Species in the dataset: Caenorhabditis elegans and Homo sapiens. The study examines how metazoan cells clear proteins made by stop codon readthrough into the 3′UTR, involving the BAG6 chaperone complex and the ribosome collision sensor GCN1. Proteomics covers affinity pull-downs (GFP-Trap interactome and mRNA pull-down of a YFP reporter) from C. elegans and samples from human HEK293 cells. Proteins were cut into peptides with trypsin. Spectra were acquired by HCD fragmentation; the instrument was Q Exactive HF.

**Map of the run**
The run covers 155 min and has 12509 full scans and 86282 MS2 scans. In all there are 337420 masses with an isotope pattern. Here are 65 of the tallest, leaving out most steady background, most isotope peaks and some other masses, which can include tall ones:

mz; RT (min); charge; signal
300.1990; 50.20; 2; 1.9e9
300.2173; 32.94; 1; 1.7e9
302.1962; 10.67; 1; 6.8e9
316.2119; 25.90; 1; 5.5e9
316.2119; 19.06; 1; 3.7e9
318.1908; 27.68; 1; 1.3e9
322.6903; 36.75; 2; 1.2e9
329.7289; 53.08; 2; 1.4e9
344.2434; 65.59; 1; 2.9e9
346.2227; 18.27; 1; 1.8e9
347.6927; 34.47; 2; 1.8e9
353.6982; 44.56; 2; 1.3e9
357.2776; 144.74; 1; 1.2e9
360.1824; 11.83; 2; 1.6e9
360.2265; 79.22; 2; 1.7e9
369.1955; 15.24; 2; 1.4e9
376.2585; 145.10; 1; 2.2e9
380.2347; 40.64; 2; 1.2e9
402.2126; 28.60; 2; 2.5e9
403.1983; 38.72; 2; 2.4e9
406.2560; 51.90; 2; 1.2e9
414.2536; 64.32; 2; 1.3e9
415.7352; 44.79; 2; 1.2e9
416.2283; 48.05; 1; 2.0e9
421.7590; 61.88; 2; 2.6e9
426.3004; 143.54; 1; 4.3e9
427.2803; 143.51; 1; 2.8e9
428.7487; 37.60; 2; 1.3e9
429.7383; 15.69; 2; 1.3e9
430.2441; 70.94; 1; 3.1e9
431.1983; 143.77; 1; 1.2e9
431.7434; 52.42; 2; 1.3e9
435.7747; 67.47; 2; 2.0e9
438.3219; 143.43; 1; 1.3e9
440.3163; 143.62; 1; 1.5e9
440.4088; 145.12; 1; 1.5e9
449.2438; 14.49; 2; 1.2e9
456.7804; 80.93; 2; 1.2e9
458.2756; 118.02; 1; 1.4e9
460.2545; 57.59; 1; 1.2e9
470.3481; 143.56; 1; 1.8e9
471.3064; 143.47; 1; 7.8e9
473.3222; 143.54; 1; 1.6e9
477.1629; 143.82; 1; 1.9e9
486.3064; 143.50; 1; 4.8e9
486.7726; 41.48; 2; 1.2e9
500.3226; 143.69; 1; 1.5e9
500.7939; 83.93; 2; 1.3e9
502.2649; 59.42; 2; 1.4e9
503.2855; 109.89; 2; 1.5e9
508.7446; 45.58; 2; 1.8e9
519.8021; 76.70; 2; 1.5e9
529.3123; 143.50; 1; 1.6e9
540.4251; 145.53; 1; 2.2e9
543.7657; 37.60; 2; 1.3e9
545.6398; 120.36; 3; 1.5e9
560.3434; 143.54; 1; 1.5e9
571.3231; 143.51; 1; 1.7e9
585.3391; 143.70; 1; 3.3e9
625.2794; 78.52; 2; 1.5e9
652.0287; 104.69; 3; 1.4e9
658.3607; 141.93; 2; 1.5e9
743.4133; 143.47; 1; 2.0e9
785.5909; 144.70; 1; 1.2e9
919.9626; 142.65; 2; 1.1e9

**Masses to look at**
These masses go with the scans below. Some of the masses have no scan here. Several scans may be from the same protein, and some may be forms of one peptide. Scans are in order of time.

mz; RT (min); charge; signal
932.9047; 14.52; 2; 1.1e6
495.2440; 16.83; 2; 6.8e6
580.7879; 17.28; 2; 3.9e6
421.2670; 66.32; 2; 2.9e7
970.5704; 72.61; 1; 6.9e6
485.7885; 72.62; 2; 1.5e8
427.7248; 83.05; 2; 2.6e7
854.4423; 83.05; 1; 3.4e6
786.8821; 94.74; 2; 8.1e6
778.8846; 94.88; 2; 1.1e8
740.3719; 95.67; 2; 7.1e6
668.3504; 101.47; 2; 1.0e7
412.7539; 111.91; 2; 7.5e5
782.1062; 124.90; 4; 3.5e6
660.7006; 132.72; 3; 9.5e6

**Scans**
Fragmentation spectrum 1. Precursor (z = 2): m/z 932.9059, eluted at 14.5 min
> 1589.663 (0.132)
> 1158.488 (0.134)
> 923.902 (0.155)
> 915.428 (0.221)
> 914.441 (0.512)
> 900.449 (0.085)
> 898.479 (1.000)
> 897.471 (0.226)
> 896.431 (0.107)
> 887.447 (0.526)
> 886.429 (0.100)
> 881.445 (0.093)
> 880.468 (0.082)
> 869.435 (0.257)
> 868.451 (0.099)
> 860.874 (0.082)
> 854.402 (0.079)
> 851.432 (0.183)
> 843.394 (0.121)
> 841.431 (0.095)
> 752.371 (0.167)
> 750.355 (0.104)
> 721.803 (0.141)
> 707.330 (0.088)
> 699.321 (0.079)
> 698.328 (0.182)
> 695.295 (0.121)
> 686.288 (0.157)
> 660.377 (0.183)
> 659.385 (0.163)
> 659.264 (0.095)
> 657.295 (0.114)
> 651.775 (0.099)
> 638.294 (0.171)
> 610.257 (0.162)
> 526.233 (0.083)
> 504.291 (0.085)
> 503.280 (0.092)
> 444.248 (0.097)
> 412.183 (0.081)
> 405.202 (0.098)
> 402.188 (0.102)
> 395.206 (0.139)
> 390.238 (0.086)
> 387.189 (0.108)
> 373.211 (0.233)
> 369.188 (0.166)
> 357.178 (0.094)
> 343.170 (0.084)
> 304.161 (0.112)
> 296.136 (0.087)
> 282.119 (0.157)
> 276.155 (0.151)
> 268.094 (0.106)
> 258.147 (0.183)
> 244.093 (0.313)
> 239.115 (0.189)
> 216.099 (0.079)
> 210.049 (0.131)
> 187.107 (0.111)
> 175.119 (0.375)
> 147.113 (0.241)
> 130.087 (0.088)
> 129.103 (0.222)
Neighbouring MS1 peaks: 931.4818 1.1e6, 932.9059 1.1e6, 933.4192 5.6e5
Potential peptides:
- SGHISR(+0.98)EC(+57.02)TESGSAEEK, 40%
Fragment matches: y(1)-18 (129.103), y(1)-17 (130.087), y(1) (147.113), internal GSA (216.099), y(2)-18 (258.147), y(2) (276.155), b(3) (282.119), y(3)-18 (387.189), b(4) (395.206), y(3) (405.202), b(12)(2+) (651.775), b(13)-18(2+) (686.288), b(13)(2+) (695.295), y(7) (707.330), b(14)-18(2+) (721.803), b(7)-18 (750.355), y(15)(2+) (860.874), precursor-18(2+) (923.902), b(10) (1158.488), b(15) (1589.663)

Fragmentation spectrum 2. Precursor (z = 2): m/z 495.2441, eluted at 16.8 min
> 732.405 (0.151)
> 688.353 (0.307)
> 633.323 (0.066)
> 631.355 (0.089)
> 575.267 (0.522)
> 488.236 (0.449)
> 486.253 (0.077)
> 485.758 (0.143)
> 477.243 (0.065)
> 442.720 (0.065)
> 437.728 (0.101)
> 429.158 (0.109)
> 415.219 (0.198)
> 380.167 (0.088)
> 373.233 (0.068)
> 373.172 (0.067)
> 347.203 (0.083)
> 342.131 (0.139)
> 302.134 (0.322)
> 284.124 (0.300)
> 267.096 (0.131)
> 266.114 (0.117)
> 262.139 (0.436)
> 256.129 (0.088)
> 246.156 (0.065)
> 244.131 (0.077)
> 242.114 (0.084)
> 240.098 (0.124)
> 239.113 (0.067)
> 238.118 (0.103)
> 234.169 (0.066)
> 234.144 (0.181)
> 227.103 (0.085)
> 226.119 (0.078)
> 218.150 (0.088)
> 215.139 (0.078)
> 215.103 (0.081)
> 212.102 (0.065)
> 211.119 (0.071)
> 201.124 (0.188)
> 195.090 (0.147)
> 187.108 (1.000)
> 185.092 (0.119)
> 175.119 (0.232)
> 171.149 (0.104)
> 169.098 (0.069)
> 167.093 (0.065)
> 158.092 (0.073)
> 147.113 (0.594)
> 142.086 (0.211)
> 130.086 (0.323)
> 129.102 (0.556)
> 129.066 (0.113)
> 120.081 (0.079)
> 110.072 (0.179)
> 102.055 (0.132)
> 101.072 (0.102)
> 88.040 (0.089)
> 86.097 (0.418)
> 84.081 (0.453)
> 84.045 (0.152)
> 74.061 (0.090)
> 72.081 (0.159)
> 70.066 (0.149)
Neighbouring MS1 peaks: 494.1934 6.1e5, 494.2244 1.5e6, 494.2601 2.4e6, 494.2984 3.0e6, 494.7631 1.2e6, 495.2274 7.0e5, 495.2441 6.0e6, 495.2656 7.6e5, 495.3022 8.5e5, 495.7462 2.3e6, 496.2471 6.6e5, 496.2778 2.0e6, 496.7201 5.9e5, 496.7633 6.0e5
Potential peptides:
- VSDSVEPEK, 85%
Fragment matches: imm P (70.066), imm V (72.081), imm E-18 (84.045), imm K-17 (84.081), imm D (88.040), imm E (102.055), y(1)-18 (129.102), y(1)-17 (130.086), y(1) (147.113), b(2)-18 (169.098), b(2) (187.108), b(3)-18 (284.124), b(3) (302.134), b(5) (488.236), y(6) (688.353)

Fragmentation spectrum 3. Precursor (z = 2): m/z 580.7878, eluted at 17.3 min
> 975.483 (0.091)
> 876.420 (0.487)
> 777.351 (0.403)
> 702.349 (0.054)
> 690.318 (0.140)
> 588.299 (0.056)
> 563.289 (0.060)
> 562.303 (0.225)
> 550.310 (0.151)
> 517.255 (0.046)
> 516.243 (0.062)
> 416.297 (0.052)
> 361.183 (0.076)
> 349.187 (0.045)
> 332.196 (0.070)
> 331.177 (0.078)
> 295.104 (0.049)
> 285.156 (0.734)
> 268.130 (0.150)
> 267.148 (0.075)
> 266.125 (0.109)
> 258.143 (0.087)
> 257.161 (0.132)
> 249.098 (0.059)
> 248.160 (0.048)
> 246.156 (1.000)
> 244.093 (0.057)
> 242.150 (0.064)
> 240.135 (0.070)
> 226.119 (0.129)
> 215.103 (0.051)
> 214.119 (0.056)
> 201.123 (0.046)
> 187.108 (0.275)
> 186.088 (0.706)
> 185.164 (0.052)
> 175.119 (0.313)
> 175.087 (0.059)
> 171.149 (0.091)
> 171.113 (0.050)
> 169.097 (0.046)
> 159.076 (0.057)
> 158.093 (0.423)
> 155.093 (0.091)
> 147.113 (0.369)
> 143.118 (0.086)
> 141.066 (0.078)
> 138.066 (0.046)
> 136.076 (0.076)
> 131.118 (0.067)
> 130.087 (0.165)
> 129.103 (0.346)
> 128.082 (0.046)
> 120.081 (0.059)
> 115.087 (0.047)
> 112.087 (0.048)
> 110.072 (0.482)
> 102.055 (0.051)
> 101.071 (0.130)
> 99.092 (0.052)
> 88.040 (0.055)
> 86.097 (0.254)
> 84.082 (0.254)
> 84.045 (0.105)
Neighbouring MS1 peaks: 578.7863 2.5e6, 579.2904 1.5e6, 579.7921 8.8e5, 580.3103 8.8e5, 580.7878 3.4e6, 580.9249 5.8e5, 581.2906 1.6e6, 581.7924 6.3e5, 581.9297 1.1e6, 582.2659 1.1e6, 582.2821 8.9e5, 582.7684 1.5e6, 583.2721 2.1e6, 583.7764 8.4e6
Potential peptides:
- NAVVSGSGQN(+0.98)AR, 99%
Fragment matches: imm Q-17 (84.045), imm Q (101.071), imm R-17 (112.087), internal AV-28 (143.118), a(2) (158.093), internal VS-18 (169.097), internal AV (171.113), y(1) (175.119), b(2) (186.088), internal VS (187.108), internal QN(+0.98) (244.093), y(2) (246.156), a(3) (257.161), b(3)-18 (267.148), b(3)-17 (268.130), b(3) (285.156), y(3) (361.183), y(7) (690.318), y(8) (777.351), y(9) (876.420), y(10) (975.483)

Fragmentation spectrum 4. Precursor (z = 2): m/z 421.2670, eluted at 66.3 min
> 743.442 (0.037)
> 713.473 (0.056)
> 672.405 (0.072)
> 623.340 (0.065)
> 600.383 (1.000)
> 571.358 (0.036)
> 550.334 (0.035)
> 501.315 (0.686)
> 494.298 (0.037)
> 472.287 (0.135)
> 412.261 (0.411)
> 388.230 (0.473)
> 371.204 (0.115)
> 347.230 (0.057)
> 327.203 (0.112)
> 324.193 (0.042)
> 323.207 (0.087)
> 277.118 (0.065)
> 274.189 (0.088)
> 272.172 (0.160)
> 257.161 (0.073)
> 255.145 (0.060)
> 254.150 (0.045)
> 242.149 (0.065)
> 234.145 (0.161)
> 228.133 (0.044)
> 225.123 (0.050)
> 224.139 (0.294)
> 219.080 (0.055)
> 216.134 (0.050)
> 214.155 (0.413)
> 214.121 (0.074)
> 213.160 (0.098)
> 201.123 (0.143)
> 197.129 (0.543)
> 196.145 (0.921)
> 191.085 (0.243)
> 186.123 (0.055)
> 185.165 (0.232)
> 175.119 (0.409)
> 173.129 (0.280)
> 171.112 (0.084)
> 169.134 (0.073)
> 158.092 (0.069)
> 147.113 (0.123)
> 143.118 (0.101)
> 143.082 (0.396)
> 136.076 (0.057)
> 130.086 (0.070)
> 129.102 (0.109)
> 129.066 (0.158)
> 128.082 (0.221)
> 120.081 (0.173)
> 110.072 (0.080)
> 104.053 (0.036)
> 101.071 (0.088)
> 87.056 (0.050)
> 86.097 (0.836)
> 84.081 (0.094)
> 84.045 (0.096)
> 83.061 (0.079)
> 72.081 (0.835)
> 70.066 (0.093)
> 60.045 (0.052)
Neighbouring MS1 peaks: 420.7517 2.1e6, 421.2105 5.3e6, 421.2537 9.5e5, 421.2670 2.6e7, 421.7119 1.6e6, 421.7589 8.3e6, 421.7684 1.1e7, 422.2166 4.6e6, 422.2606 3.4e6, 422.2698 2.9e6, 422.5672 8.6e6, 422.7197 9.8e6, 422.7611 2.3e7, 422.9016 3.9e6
Potential peptides:
- QIVINVR, 98%
Fragment matches: imm V (72.081), imm Q-17 (84.045), imm L/I (86.097), imm N (87.056), a(1) (101.071), y(1)-17 (158.092), y(1) (175.119), internal IV-28 (185.165), internal NV-28 (186.123), internal IV (213.160), internal NV (214.121), a(2) (214.155), b(2)-18 (224.139), b(2)-17 (225.123), internal IN (228.133), b(2) (242.149), y(2)-17 (257.161), y(2) (274.189), b(3)-18 (323.207), b(3)-17 (324.193), internal VIN (327.203), y(3)-17 (371.204), y(3) (388.230), precursor-18(2+) (412.261), y(4) (501.315), b(5)-18 (550.334), y(5) (600.383), y(6) (713.473)
Likely co-fragmented peptide: VATVSLPR/2 at m/z 421.76, with b(2) (171.112), y(2) (272.172), y(4) (472.287), y(5) (571.358), y(6) (672.405), y(7) (743.442)

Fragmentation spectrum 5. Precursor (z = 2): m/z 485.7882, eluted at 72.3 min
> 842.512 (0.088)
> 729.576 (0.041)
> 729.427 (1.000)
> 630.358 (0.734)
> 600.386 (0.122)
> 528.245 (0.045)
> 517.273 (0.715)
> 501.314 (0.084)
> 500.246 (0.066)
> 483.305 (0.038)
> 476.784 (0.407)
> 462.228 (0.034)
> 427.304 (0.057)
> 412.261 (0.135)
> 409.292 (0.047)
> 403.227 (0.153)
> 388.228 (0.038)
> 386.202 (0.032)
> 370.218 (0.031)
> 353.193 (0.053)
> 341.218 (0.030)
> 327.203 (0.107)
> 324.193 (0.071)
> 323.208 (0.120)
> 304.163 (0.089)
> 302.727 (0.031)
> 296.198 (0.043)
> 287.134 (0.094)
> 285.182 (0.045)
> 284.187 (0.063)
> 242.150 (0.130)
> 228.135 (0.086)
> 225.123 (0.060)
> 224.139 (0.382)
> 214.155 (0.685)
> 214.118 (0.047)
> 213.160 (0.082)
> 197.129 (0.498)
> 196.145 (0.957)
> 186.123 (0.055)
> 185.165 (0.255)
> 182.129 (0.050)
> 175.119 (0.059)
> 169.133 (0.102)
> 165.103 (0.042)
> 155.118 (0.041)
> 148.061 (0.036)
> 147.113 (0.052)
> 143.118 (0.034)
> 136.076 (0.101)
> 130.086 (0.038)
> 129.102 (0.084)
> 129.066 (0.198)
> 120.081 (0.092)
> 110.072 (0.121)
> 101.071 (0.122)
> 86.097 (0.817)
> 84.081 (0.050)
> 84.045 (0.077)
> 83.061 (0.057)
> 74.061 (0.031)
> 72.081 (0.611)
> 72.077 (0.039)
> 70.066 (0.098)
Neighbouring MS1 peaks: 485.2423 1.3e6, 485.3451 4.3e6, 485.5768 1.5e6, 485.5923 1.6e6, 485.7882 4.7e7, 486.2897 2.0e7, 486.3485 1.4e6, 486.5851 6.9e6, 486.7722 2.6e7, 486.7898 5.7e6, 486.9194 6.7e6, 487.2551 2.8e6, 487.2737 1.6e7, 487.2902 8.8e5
Compared with scan 4, the neutral mass is about 129.04 Da heavier. Shared peaks include scan 4's b(2). Moved by the same mass: that scan's y(1) to 304.163 (y(2) here), y(2) to 403.227 (y(3) here), y(3) to 517.273 (y(4) here), y(4) to 630.358 (y(5) here), y(5) to 729.427 (y(6) here).
Potential peptides:
- QIVINVRE, 99%
Fragment matches: imm V (72.081), imm E-18 (84.045), imm L/I (86.097), a(1) (101.071), y(1) (148.061), internal IV-28 (185.165), internal NV-28 (186.123), internal IV (213.160), internal NV (214.118), a(2) (214.155), b(2)-18 (224.139), b(2)-17 (225.123), internal IN (228.135), b(2) (242.150), y(2)-17 (287.134), y(2) (304.163), b(3)-18 (323.208), b(3)-17 (324.193), internal VIN (327.203), b(3) (341.218), internal NVR (370.218), y(3)-17 (386.202), y(3) (403.227), b(7)(2+) (412.261), precursor-18(2+) (476.784), internal INVR (483.305), y(4)-17 (500.246), y(4) (517.273), y(5) (630.358), y(6) (729.427), y(7) (842.512)

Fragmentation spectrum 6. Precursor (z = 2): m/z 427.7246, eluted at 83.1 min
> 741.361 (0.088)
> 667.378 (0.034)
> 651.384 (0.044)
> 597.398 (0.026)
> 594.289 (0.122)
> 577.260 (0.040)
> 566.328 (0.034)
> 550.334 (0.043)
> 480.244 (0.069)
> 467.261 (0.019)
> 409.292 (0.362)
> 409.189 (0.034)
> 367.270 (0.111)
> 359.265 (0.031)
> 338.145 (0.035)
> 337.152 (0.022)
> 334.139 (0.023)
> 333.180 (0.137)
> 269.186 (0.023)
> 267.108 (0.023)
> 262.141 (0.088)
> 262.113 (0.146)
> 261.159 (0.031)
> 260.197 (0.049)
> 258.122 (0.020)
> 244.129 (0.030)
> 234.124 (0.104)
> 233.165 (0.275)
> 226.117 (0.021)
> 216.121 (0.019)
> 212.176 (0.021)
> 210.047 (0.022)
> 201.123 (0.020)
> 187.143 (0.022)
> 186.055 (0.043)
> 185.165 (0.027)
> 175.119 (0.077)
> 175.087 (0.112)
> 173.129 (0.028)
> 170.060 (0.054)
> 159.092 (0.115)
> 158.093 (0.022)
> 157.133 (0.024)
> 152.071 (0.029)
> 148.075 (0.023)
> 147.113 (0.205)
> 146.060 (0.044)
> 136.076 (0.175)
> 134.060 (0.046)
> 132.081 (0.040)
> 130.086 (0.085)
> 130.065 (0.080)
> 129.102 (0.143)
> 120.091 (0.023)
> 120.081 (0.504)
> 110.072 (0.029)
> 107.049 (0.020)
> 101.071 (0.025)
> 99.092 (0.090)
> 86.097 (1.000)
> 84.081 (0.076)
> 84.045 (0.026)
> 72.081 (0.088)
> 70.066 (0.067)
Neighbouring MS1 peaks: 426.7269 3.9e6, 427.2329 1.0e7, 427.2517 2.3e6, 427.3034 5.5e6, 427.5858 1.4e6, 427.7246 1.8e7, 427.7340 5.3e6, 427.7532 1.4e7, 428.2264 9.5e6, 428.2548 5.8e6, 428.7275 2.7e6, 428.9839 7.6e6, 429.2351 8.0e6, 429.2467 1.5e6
Potential peptides:
- LFNFADK, 95%
Fragment matches: imm K-17 (84.081), imm L/I (86.097), imm F (120.081), y(1)-18 (129.102), y(1)-17 (130.086), y(1) (147.113), a(2) (233.165), y(2)-18 (244.129), b(2) (261.159), y(2) (262.141), y(3) (333.180), internal FAD (334.139), internal FNF (409.189), y(4) (480.244), y(5)-17 (577.260), y(5) (594.289), y(6) (741.361)

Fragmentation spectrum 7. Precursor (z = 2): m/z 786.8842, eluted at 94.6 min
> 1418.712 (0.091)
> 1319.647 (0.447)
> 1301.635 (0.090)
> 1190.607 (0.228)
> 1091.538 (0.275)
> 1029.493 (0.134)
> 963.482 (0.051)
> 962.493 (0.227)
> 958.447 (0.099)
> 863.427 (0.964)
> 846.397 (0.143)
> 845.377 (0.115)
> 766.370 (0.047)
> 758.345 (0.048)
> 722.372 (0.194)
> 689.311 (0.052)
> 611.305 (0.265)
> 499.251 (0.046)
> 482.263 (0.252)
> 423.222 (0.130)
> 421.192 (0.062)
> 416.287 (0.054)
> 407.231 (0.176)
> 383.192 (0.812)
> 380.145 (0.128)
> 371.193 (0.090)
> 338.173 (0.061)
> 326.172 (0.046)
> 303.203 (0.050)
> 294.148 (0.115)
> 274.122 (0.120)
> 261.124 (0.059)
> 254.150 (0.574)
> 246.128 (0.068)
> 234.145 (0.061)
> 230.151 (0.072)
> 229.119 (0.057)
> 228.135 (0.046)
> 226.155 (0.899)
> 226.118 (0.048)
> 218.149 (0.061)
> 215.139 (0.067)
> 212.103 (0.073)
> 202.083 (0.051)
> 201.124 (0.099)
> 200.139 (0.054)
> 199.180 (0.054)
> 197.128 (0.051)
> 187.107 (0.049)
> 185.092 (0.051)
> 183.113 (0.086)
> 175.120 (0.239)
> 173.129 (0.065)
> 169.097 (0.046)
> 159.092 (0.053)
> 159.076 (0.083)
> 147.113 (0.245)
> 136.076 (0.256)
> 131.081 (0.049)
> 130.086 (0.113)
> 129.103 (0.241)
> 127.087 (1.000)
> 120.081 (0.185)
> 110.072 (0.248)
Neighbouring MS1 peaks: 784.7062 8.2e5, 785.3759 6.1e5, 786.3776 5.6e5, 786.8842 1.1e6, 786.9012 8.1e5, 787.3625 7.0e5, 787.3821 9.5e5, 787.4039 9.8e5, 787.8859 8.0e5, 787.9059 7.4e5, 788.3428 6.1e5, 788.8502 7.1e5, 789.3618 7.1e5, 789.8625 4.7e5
Potential peptides:
- ASASNLAISGYDP(+15.99)YK, 30%
Fragment matches: y(1)-18 (129.103), y(1)-17 (130.086), a(2) (131.081), imm Y (136.076), y(1) (147.113), b(2) (159.076), b(3)-18 (212.103), y(3) (423.222), y(6) (758.345), y(7) (845.377), y(8) (958.447), y(9) (1029.493)

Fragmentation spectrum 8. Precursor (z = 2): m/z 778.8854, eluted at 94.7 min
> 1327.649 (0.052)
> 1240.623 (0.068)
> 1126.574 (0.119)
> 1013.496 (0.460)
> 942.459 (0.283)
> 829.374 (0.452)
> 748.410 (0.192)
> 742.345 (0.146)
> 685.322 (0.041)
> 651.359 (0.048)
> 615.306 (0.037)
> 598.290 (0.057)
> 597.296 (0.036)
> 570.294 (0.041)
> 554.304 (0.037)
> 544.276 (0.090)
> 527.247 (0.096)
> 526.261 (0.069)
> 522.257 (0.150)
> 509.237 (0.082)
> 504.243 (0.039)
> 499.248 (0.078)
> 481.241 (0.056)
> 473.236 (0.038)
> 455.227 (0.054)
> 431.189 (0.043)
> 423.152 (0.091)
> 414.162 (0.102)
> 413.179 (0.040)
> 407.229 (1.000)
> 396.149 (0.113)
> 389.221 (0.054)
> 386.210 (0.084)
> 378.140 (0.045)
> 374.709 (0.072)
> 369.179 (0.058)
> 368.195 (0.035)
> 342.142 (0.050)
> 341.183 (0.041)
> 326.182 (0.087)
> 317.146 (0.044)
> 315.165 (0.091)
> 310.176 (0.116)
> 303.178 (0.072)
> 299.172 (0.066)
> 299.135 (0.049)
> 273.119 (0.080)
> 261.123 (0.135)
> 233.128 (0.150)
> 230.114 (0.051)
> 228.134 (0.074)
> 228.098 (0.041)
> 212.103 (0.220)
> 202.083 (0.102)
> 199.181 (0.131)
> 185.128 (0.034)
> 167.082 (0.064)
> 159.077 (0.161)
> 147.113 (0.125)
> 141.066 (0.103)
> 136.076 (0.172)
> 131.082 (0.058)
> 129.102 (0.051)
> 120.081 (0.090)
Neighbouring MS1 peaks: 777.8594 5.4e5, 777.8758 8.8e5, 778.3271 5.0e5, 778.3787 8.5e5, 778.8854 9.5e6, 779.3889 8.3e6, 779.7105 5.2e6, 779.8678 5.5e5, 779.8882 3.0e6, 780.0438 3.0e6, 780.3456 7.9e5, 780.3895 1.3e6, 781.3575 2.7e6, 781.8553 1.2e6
Potential peptides:
- ASASNLAISGYDPYK, 99%
Fragment matches: y(1)-18 (129.102), a(2) (131.082), imm Y (136.076), b(2)-18 (141.066), y(1) (147.113), b(2) (159.077), internal LA (185.128), internal SN (202.083), b(3)-18 (212.103), internal NL (228.134), b(3) (230.114), internal PY-28 (233.128), internal PY (261.123), internal ASN (273.119), b(4)-18 (299.135), internal NLA (299.172), y(2) (310.176), internal SNL (315.165), b(4) (317.146), y(3)-18 (389.221), y(3) (407.229), b(5)-18 (413.179), b(5)-17 (414.162), internal SGYD (423.152), b(5) (431.189), y(4)-18 (504.243), y(4) (522.257), b(6)-18 (526.261), b(6)-17 (527.247), b(6) (544.276), b(7)-18 (597.296), b(7)-17 (598.290), b(7) (615.306), y(5) (685.322), y(6) (742.345), y(7) (829.374), y(8) (942.459), y(9) (1013.496), y(10) (1126.574), y(11) (1240.623), y(12) (1327.649)

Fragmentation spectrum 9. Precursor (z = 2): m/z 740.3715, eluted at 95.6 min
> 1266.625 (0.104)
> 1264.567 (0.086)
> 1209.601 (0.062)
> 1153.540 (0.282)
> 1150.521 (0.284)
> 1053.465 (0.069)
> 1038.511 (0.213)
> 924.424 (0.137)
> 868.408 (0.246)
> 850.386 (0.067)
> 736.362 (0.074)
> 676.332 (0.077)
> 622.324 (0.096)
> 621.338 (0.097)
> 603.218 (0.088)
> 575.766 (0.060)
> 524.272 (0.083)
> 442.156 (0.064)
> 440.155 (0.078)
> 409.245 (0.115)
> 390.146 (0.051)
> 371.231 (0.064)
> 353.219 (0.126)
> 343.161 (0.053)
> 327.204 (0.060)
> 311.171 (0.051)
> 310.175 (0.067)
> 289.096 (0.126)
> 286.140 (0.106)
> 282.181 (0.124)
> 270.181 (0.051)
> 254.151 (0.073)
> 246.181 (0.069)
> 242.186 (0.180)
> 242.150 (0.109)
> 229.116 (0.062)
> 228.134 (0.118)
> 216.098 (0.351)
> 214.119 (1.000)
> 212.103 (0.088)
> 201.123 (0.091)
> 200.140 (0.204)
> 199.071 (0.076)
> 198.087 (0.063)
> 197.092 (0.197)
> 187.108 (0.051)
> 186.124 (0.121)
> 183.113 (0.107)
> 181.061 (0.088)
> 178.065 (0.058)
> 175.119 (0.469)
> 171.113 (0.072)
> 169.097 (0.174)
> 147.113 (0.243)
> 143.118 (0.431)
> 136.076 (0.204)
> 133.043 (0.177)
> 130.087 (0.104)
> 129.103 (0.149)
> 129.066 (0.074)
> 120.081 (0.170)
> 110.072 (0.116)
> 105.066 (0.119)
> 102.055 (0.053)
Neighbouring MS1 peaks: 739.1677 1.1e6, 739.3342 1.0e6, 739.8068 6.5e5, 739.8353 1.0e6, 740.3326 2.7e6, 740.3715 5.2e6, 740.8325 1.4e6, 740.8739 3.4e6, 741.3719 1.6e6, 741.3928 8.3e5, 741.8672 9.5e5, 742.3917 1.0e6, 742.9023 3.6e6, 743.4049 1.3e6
Potential peptides:
- VNIDGIESQDYVK, 99%
Fragment matches: imm E (102.055), y(1)-18 (129.103), y(1)-17 (130.087), imm Y (136.076), y(1) (147.113), a(2) (186.124), b(2)-17 (197.092), b(2) (214.119), y(2) (246.181), internal IDG (286.140), b(3)-17 (310.175), b(3) (327.204), internal NID (343.161), y(3) (409.245), y(4) (524.272), y(7) (868.408), y(9) (1038.511), y(10) (1153.540), y(11) (1266.625)

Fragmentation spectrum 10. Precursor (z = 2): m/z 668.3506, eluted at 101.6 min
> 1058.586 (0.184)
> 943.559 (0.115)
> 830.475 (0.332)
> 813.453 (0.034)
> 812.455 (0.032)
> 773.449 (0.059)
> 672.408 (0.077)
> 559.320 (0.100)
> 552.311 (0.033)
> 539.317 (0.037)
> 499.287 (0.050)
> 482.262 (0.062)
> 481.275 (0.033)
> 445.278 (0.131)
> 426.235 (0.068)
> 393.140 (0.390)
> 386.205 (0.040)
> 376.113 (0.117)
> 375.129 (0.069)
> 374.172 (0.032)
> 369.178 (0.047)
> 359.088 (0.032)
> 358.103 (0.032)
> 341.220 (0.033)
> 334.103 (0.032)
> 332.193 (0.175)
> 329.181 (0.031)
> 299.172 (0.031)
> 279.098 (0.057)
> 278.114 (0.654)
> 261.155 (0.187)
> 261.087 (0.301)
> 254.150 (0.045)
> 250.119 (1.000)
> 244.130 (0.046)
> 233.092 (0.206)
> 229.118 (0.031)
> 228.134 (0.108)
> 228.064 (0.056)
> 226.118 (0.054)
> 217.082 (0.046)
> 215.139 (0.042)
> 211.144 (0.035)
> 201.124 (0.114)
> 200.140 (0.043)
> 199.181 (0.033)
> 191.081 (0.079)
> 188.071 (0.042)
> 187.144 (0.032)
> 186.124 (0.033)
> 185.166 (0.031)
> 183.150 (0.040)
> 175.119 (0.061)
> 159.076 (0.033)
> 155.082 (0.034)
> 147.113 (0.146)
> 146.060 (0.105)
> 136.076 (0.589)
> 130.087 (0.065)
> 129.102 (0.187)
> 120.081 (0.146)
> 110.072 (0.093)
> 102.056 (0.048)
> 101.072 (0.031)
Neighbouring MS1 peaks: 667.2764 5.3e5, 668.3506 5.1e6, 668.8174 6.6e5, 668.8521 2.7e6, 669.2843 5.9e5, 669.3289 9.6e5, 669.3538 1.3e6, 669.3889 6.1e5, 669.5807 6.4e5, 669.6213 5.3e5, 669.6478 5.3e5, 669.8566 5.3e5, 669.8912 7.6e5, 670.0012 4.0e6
Potential peptides:
- NYDIGTINLANK, 98%
Fragment matches: y(1)-18 (129.102), y(1)-17 (130.087), imm Y (136.076), y(1) (147.113), internal GT (159.076), internal TI-28 (187.144), internal IN-28 (200.140), internal DI-28 (201.124), internal TI (215.139), internal IN (228.134), internal DI (229.118), y(2)-17 (244.130), a(2) (250.119), b(2)-17 (261.087), y(2) (261.155), b(2) (278.114), internal YD (279.098), internal NLA (299.172), internal TIN (329.181), y(3) (332.193), internal INL (341.220), b(3)-18 (375.129), b(3)-17 (376.113), internal GTIN (386.205), b(3) (393.140), y(4) (445.278), y(5) (559.320), y(6) (672.408), y(7) (773.449), y(8)-17 (813.453), y(8) (830.475), y(9) (943.559), y(10) (1058.586)

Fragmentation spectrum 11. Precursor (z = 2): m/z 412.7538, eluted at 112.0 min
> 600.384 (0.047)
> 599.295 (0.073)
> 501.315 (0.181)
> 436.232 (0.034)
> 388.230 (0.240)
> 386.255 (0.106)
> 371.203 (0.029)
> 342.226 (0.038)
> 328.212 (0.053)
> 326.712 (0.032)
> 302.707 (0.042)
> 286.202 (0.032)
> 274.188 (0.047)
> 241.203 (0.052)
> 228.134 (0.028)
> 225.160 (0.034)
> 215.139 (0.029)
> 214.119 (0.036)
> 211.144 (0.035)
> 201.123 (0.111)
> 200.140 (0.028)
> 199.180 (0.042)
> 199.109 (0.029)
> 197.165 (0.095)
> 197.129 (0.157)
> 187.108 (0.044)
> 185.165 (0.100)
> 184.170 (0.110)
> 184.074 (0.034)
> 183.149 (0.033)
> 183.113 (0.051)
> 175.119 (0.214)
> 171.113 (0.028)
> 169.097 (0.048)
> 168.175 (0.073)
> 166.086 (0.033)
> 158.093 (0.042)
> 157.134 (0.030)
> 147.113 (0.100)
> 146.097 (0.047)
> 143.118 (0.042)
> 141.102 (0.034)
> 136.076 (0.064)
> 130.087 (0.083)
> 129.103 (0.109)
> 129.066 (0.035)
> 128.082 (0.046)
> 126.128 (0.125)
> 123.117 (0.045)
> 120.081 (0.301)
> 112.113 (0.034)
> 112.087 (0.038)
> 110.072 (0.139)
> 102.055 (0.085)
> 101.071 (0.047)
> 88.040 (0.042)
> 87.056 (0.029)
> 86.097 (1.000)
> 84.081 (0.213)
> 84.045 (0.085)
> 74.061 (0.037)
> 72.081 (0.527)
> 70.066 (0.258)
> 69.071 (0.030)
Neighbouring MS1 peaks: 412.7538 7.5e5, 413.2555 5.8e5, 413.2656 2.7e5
Relative to scan 4, the neutral mass is about 17.03 Da lighter. The peaks in common include scan 4's y(1), y(2), y(3), y(4) and y(5).
Potential peptides:
- (-17.03)-QIVINVR, 85%
Fragment matches: imm V (72.081), a(1) (84.045), imm L/I (86.097), imm N (87.056), imm Q (101.071), imm R-17 (112.087), y(1)-17 (158.093), y(1) (175.119), a(2) (197.129), internal IN-28 (200.140), internal NV (214.119), internal IN (228.134), y(2) (274.188), y(3)-17 (371.203), y(3) (388.230), y(4) (501.315), y(5) (600.384)

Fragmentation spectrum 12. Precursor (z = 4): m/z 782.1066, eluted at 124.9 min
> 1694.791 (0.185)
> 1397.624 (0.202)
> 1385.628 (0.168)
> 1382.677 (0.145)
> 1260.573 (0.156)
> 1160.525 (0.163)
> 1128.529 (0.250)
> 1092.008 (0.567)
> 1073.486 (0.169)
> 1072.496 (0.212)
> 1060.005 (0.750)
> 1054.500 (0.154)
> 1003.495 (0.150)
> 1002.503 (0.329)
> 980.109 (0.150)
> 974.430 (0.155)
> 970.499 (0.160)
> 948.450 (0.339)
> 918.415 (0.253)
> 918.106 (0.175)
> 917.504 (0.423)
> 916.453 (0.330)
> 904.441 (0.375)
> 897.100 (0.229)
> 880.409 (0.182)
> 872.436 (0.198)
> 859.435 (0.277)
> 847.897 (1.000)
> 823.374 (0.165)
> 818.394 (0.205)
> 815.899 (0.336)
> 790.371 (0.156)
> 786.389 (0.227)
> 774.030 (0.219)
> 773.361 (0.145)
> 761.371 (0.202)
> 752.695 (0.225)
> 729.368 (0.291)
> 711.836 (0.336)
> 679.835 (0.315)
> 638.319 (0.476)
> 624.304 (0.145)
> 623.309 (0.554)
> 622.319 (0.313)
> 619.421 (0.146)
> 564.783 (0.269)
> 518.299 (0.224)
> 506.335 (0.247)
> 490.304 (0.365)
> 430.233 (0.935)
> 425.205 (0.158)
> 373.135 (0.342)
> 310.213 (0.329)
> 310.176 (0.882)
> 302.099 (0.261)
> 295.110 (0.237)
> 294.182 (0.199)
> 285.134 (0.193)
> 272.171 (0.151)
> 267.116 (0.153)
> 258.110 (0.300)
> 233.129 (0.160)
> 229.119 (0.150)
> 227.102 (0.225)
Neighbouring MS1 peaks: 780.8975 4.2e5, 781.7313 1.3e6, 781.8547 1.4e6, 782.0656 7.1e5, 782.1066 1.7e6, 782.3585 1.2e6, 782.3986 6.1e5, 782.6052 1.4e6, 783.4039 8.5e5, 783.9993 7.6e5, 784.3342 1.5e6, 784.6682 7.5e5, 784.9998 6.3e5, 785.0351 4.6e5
Potential peptides: unassigned

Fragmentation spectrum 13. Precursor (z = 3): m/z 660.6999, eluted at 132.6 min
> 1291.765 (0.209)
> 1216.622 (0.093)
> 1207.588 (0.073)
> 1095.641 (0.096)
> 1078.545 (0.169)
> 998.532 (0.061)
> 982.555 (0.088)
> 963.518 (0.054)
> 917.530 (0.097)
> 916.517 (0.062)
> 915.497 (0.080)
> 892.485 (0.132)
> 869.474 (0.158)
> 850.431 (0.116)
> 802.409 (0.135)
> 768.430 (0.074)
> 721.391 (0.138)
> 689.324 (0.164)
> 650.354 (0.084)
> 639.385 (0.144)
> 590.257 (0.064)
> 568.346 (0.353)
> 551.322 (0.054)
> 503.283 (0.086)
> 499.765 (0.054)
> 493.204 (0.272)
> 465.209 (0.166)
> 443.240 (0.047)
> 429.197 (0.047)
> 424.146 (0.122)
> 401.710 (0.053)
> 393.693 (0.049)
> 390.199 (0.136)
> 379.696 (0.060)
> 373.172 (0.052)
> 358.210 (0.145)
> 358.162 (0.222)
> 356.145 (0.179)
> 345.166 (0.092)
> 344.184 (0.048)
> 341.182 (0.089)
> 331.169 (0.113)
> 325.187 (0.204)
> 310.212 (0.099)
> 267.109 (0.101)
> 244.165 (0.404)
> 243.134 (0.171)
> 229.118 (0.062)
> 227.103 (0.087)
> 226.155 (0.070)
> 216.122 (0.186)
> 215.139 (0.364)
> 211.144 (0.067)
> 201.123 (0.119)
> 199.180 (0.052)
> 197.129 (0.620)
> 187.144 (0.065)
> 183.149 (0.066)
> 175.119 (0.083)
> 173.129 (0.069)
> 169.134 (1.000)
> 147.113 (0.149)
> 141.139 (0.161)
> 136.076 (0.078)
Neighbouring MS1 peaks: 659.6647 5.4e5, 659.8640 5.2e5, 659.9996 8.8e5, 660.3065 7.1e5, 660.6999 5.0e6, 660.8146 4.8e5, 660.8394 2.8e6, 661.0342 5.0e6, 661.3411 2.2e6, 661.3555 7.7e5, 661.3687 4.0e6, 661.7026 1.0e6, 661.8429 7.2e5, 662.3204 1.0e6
Potential peptides: unknown
Some peaks fit a peptide that may have been co-isolated: IEDLEAFLNEK/2 at m/z 660.84, with y(1) (147.113), b(2) (243.134), b(3) (358.162), y(3) (390.199), y(4) (503.283), y(5) (650.354), y(6) (721.391), y(7) (850.431), y(8) (963.518), y(9) (1078.545), y(10) (1207.588)

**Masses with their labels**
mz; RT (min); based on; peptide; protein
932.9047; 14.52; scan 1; SGHISR(+0.98)EC(+57.02)TESGSAEEK (only a guess); CCHC-type domain-containing protein (Q966I7), if the peptide is right
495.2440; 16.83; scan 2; VSDSVEPEK; N-terminal methionine N(alpha)-acetyltransferase NatE (Q20220)
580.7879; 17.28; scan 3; NAVVSGSGQN(+0.98)AR; ttr-26
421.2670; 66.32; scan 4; QIVINVR; vha-19
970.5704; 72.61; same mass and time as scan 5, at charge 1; QIVINVRE; vha-19
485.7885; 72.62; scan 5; QIVINVRE; vha-19
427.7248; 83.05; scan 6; LFNFADK; Vacuolar protein sorting-associated protein VTA1 homolog (O45812)
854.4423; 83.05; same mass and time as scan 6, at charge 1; LFNFADK; Vacuolar protein sorting-associated protein VTA1 homolog (O45812)
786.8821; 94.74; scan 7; ASASNLAISGYDP(+15.99)YK (only a guess); vha-19, if the peptide is right
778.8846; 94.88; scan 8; ASASNLAISGYDPYK; vha-19
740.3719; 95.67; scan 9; VNIDGIESQDYVK; Transcription initiation factor TFIID subunit 5 (A0A5E4LZ74)
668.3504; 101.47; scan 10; NYDIGTINLANK; ttr-26
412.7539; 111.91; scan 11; (-17.03)-QIVINVR; vha-19
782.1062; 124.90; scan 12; unassigned; -
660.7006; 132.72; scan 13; unassigned; -

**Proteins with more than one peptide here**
- Scans 3 and 10: 2 peptides of Transthyretin-like family protein (ttr-26, Q9XXR5). These scans cover residues 111-134 of its 144 residues.
- Scans 4, 5, 8 and 11: 3 peptides of V-type proton ATPase subunit S1 (vha-19, Q9TYW1). These scans cover residues 305-319 and 444-451 of its 451 residues. Scan 7 may belong here too.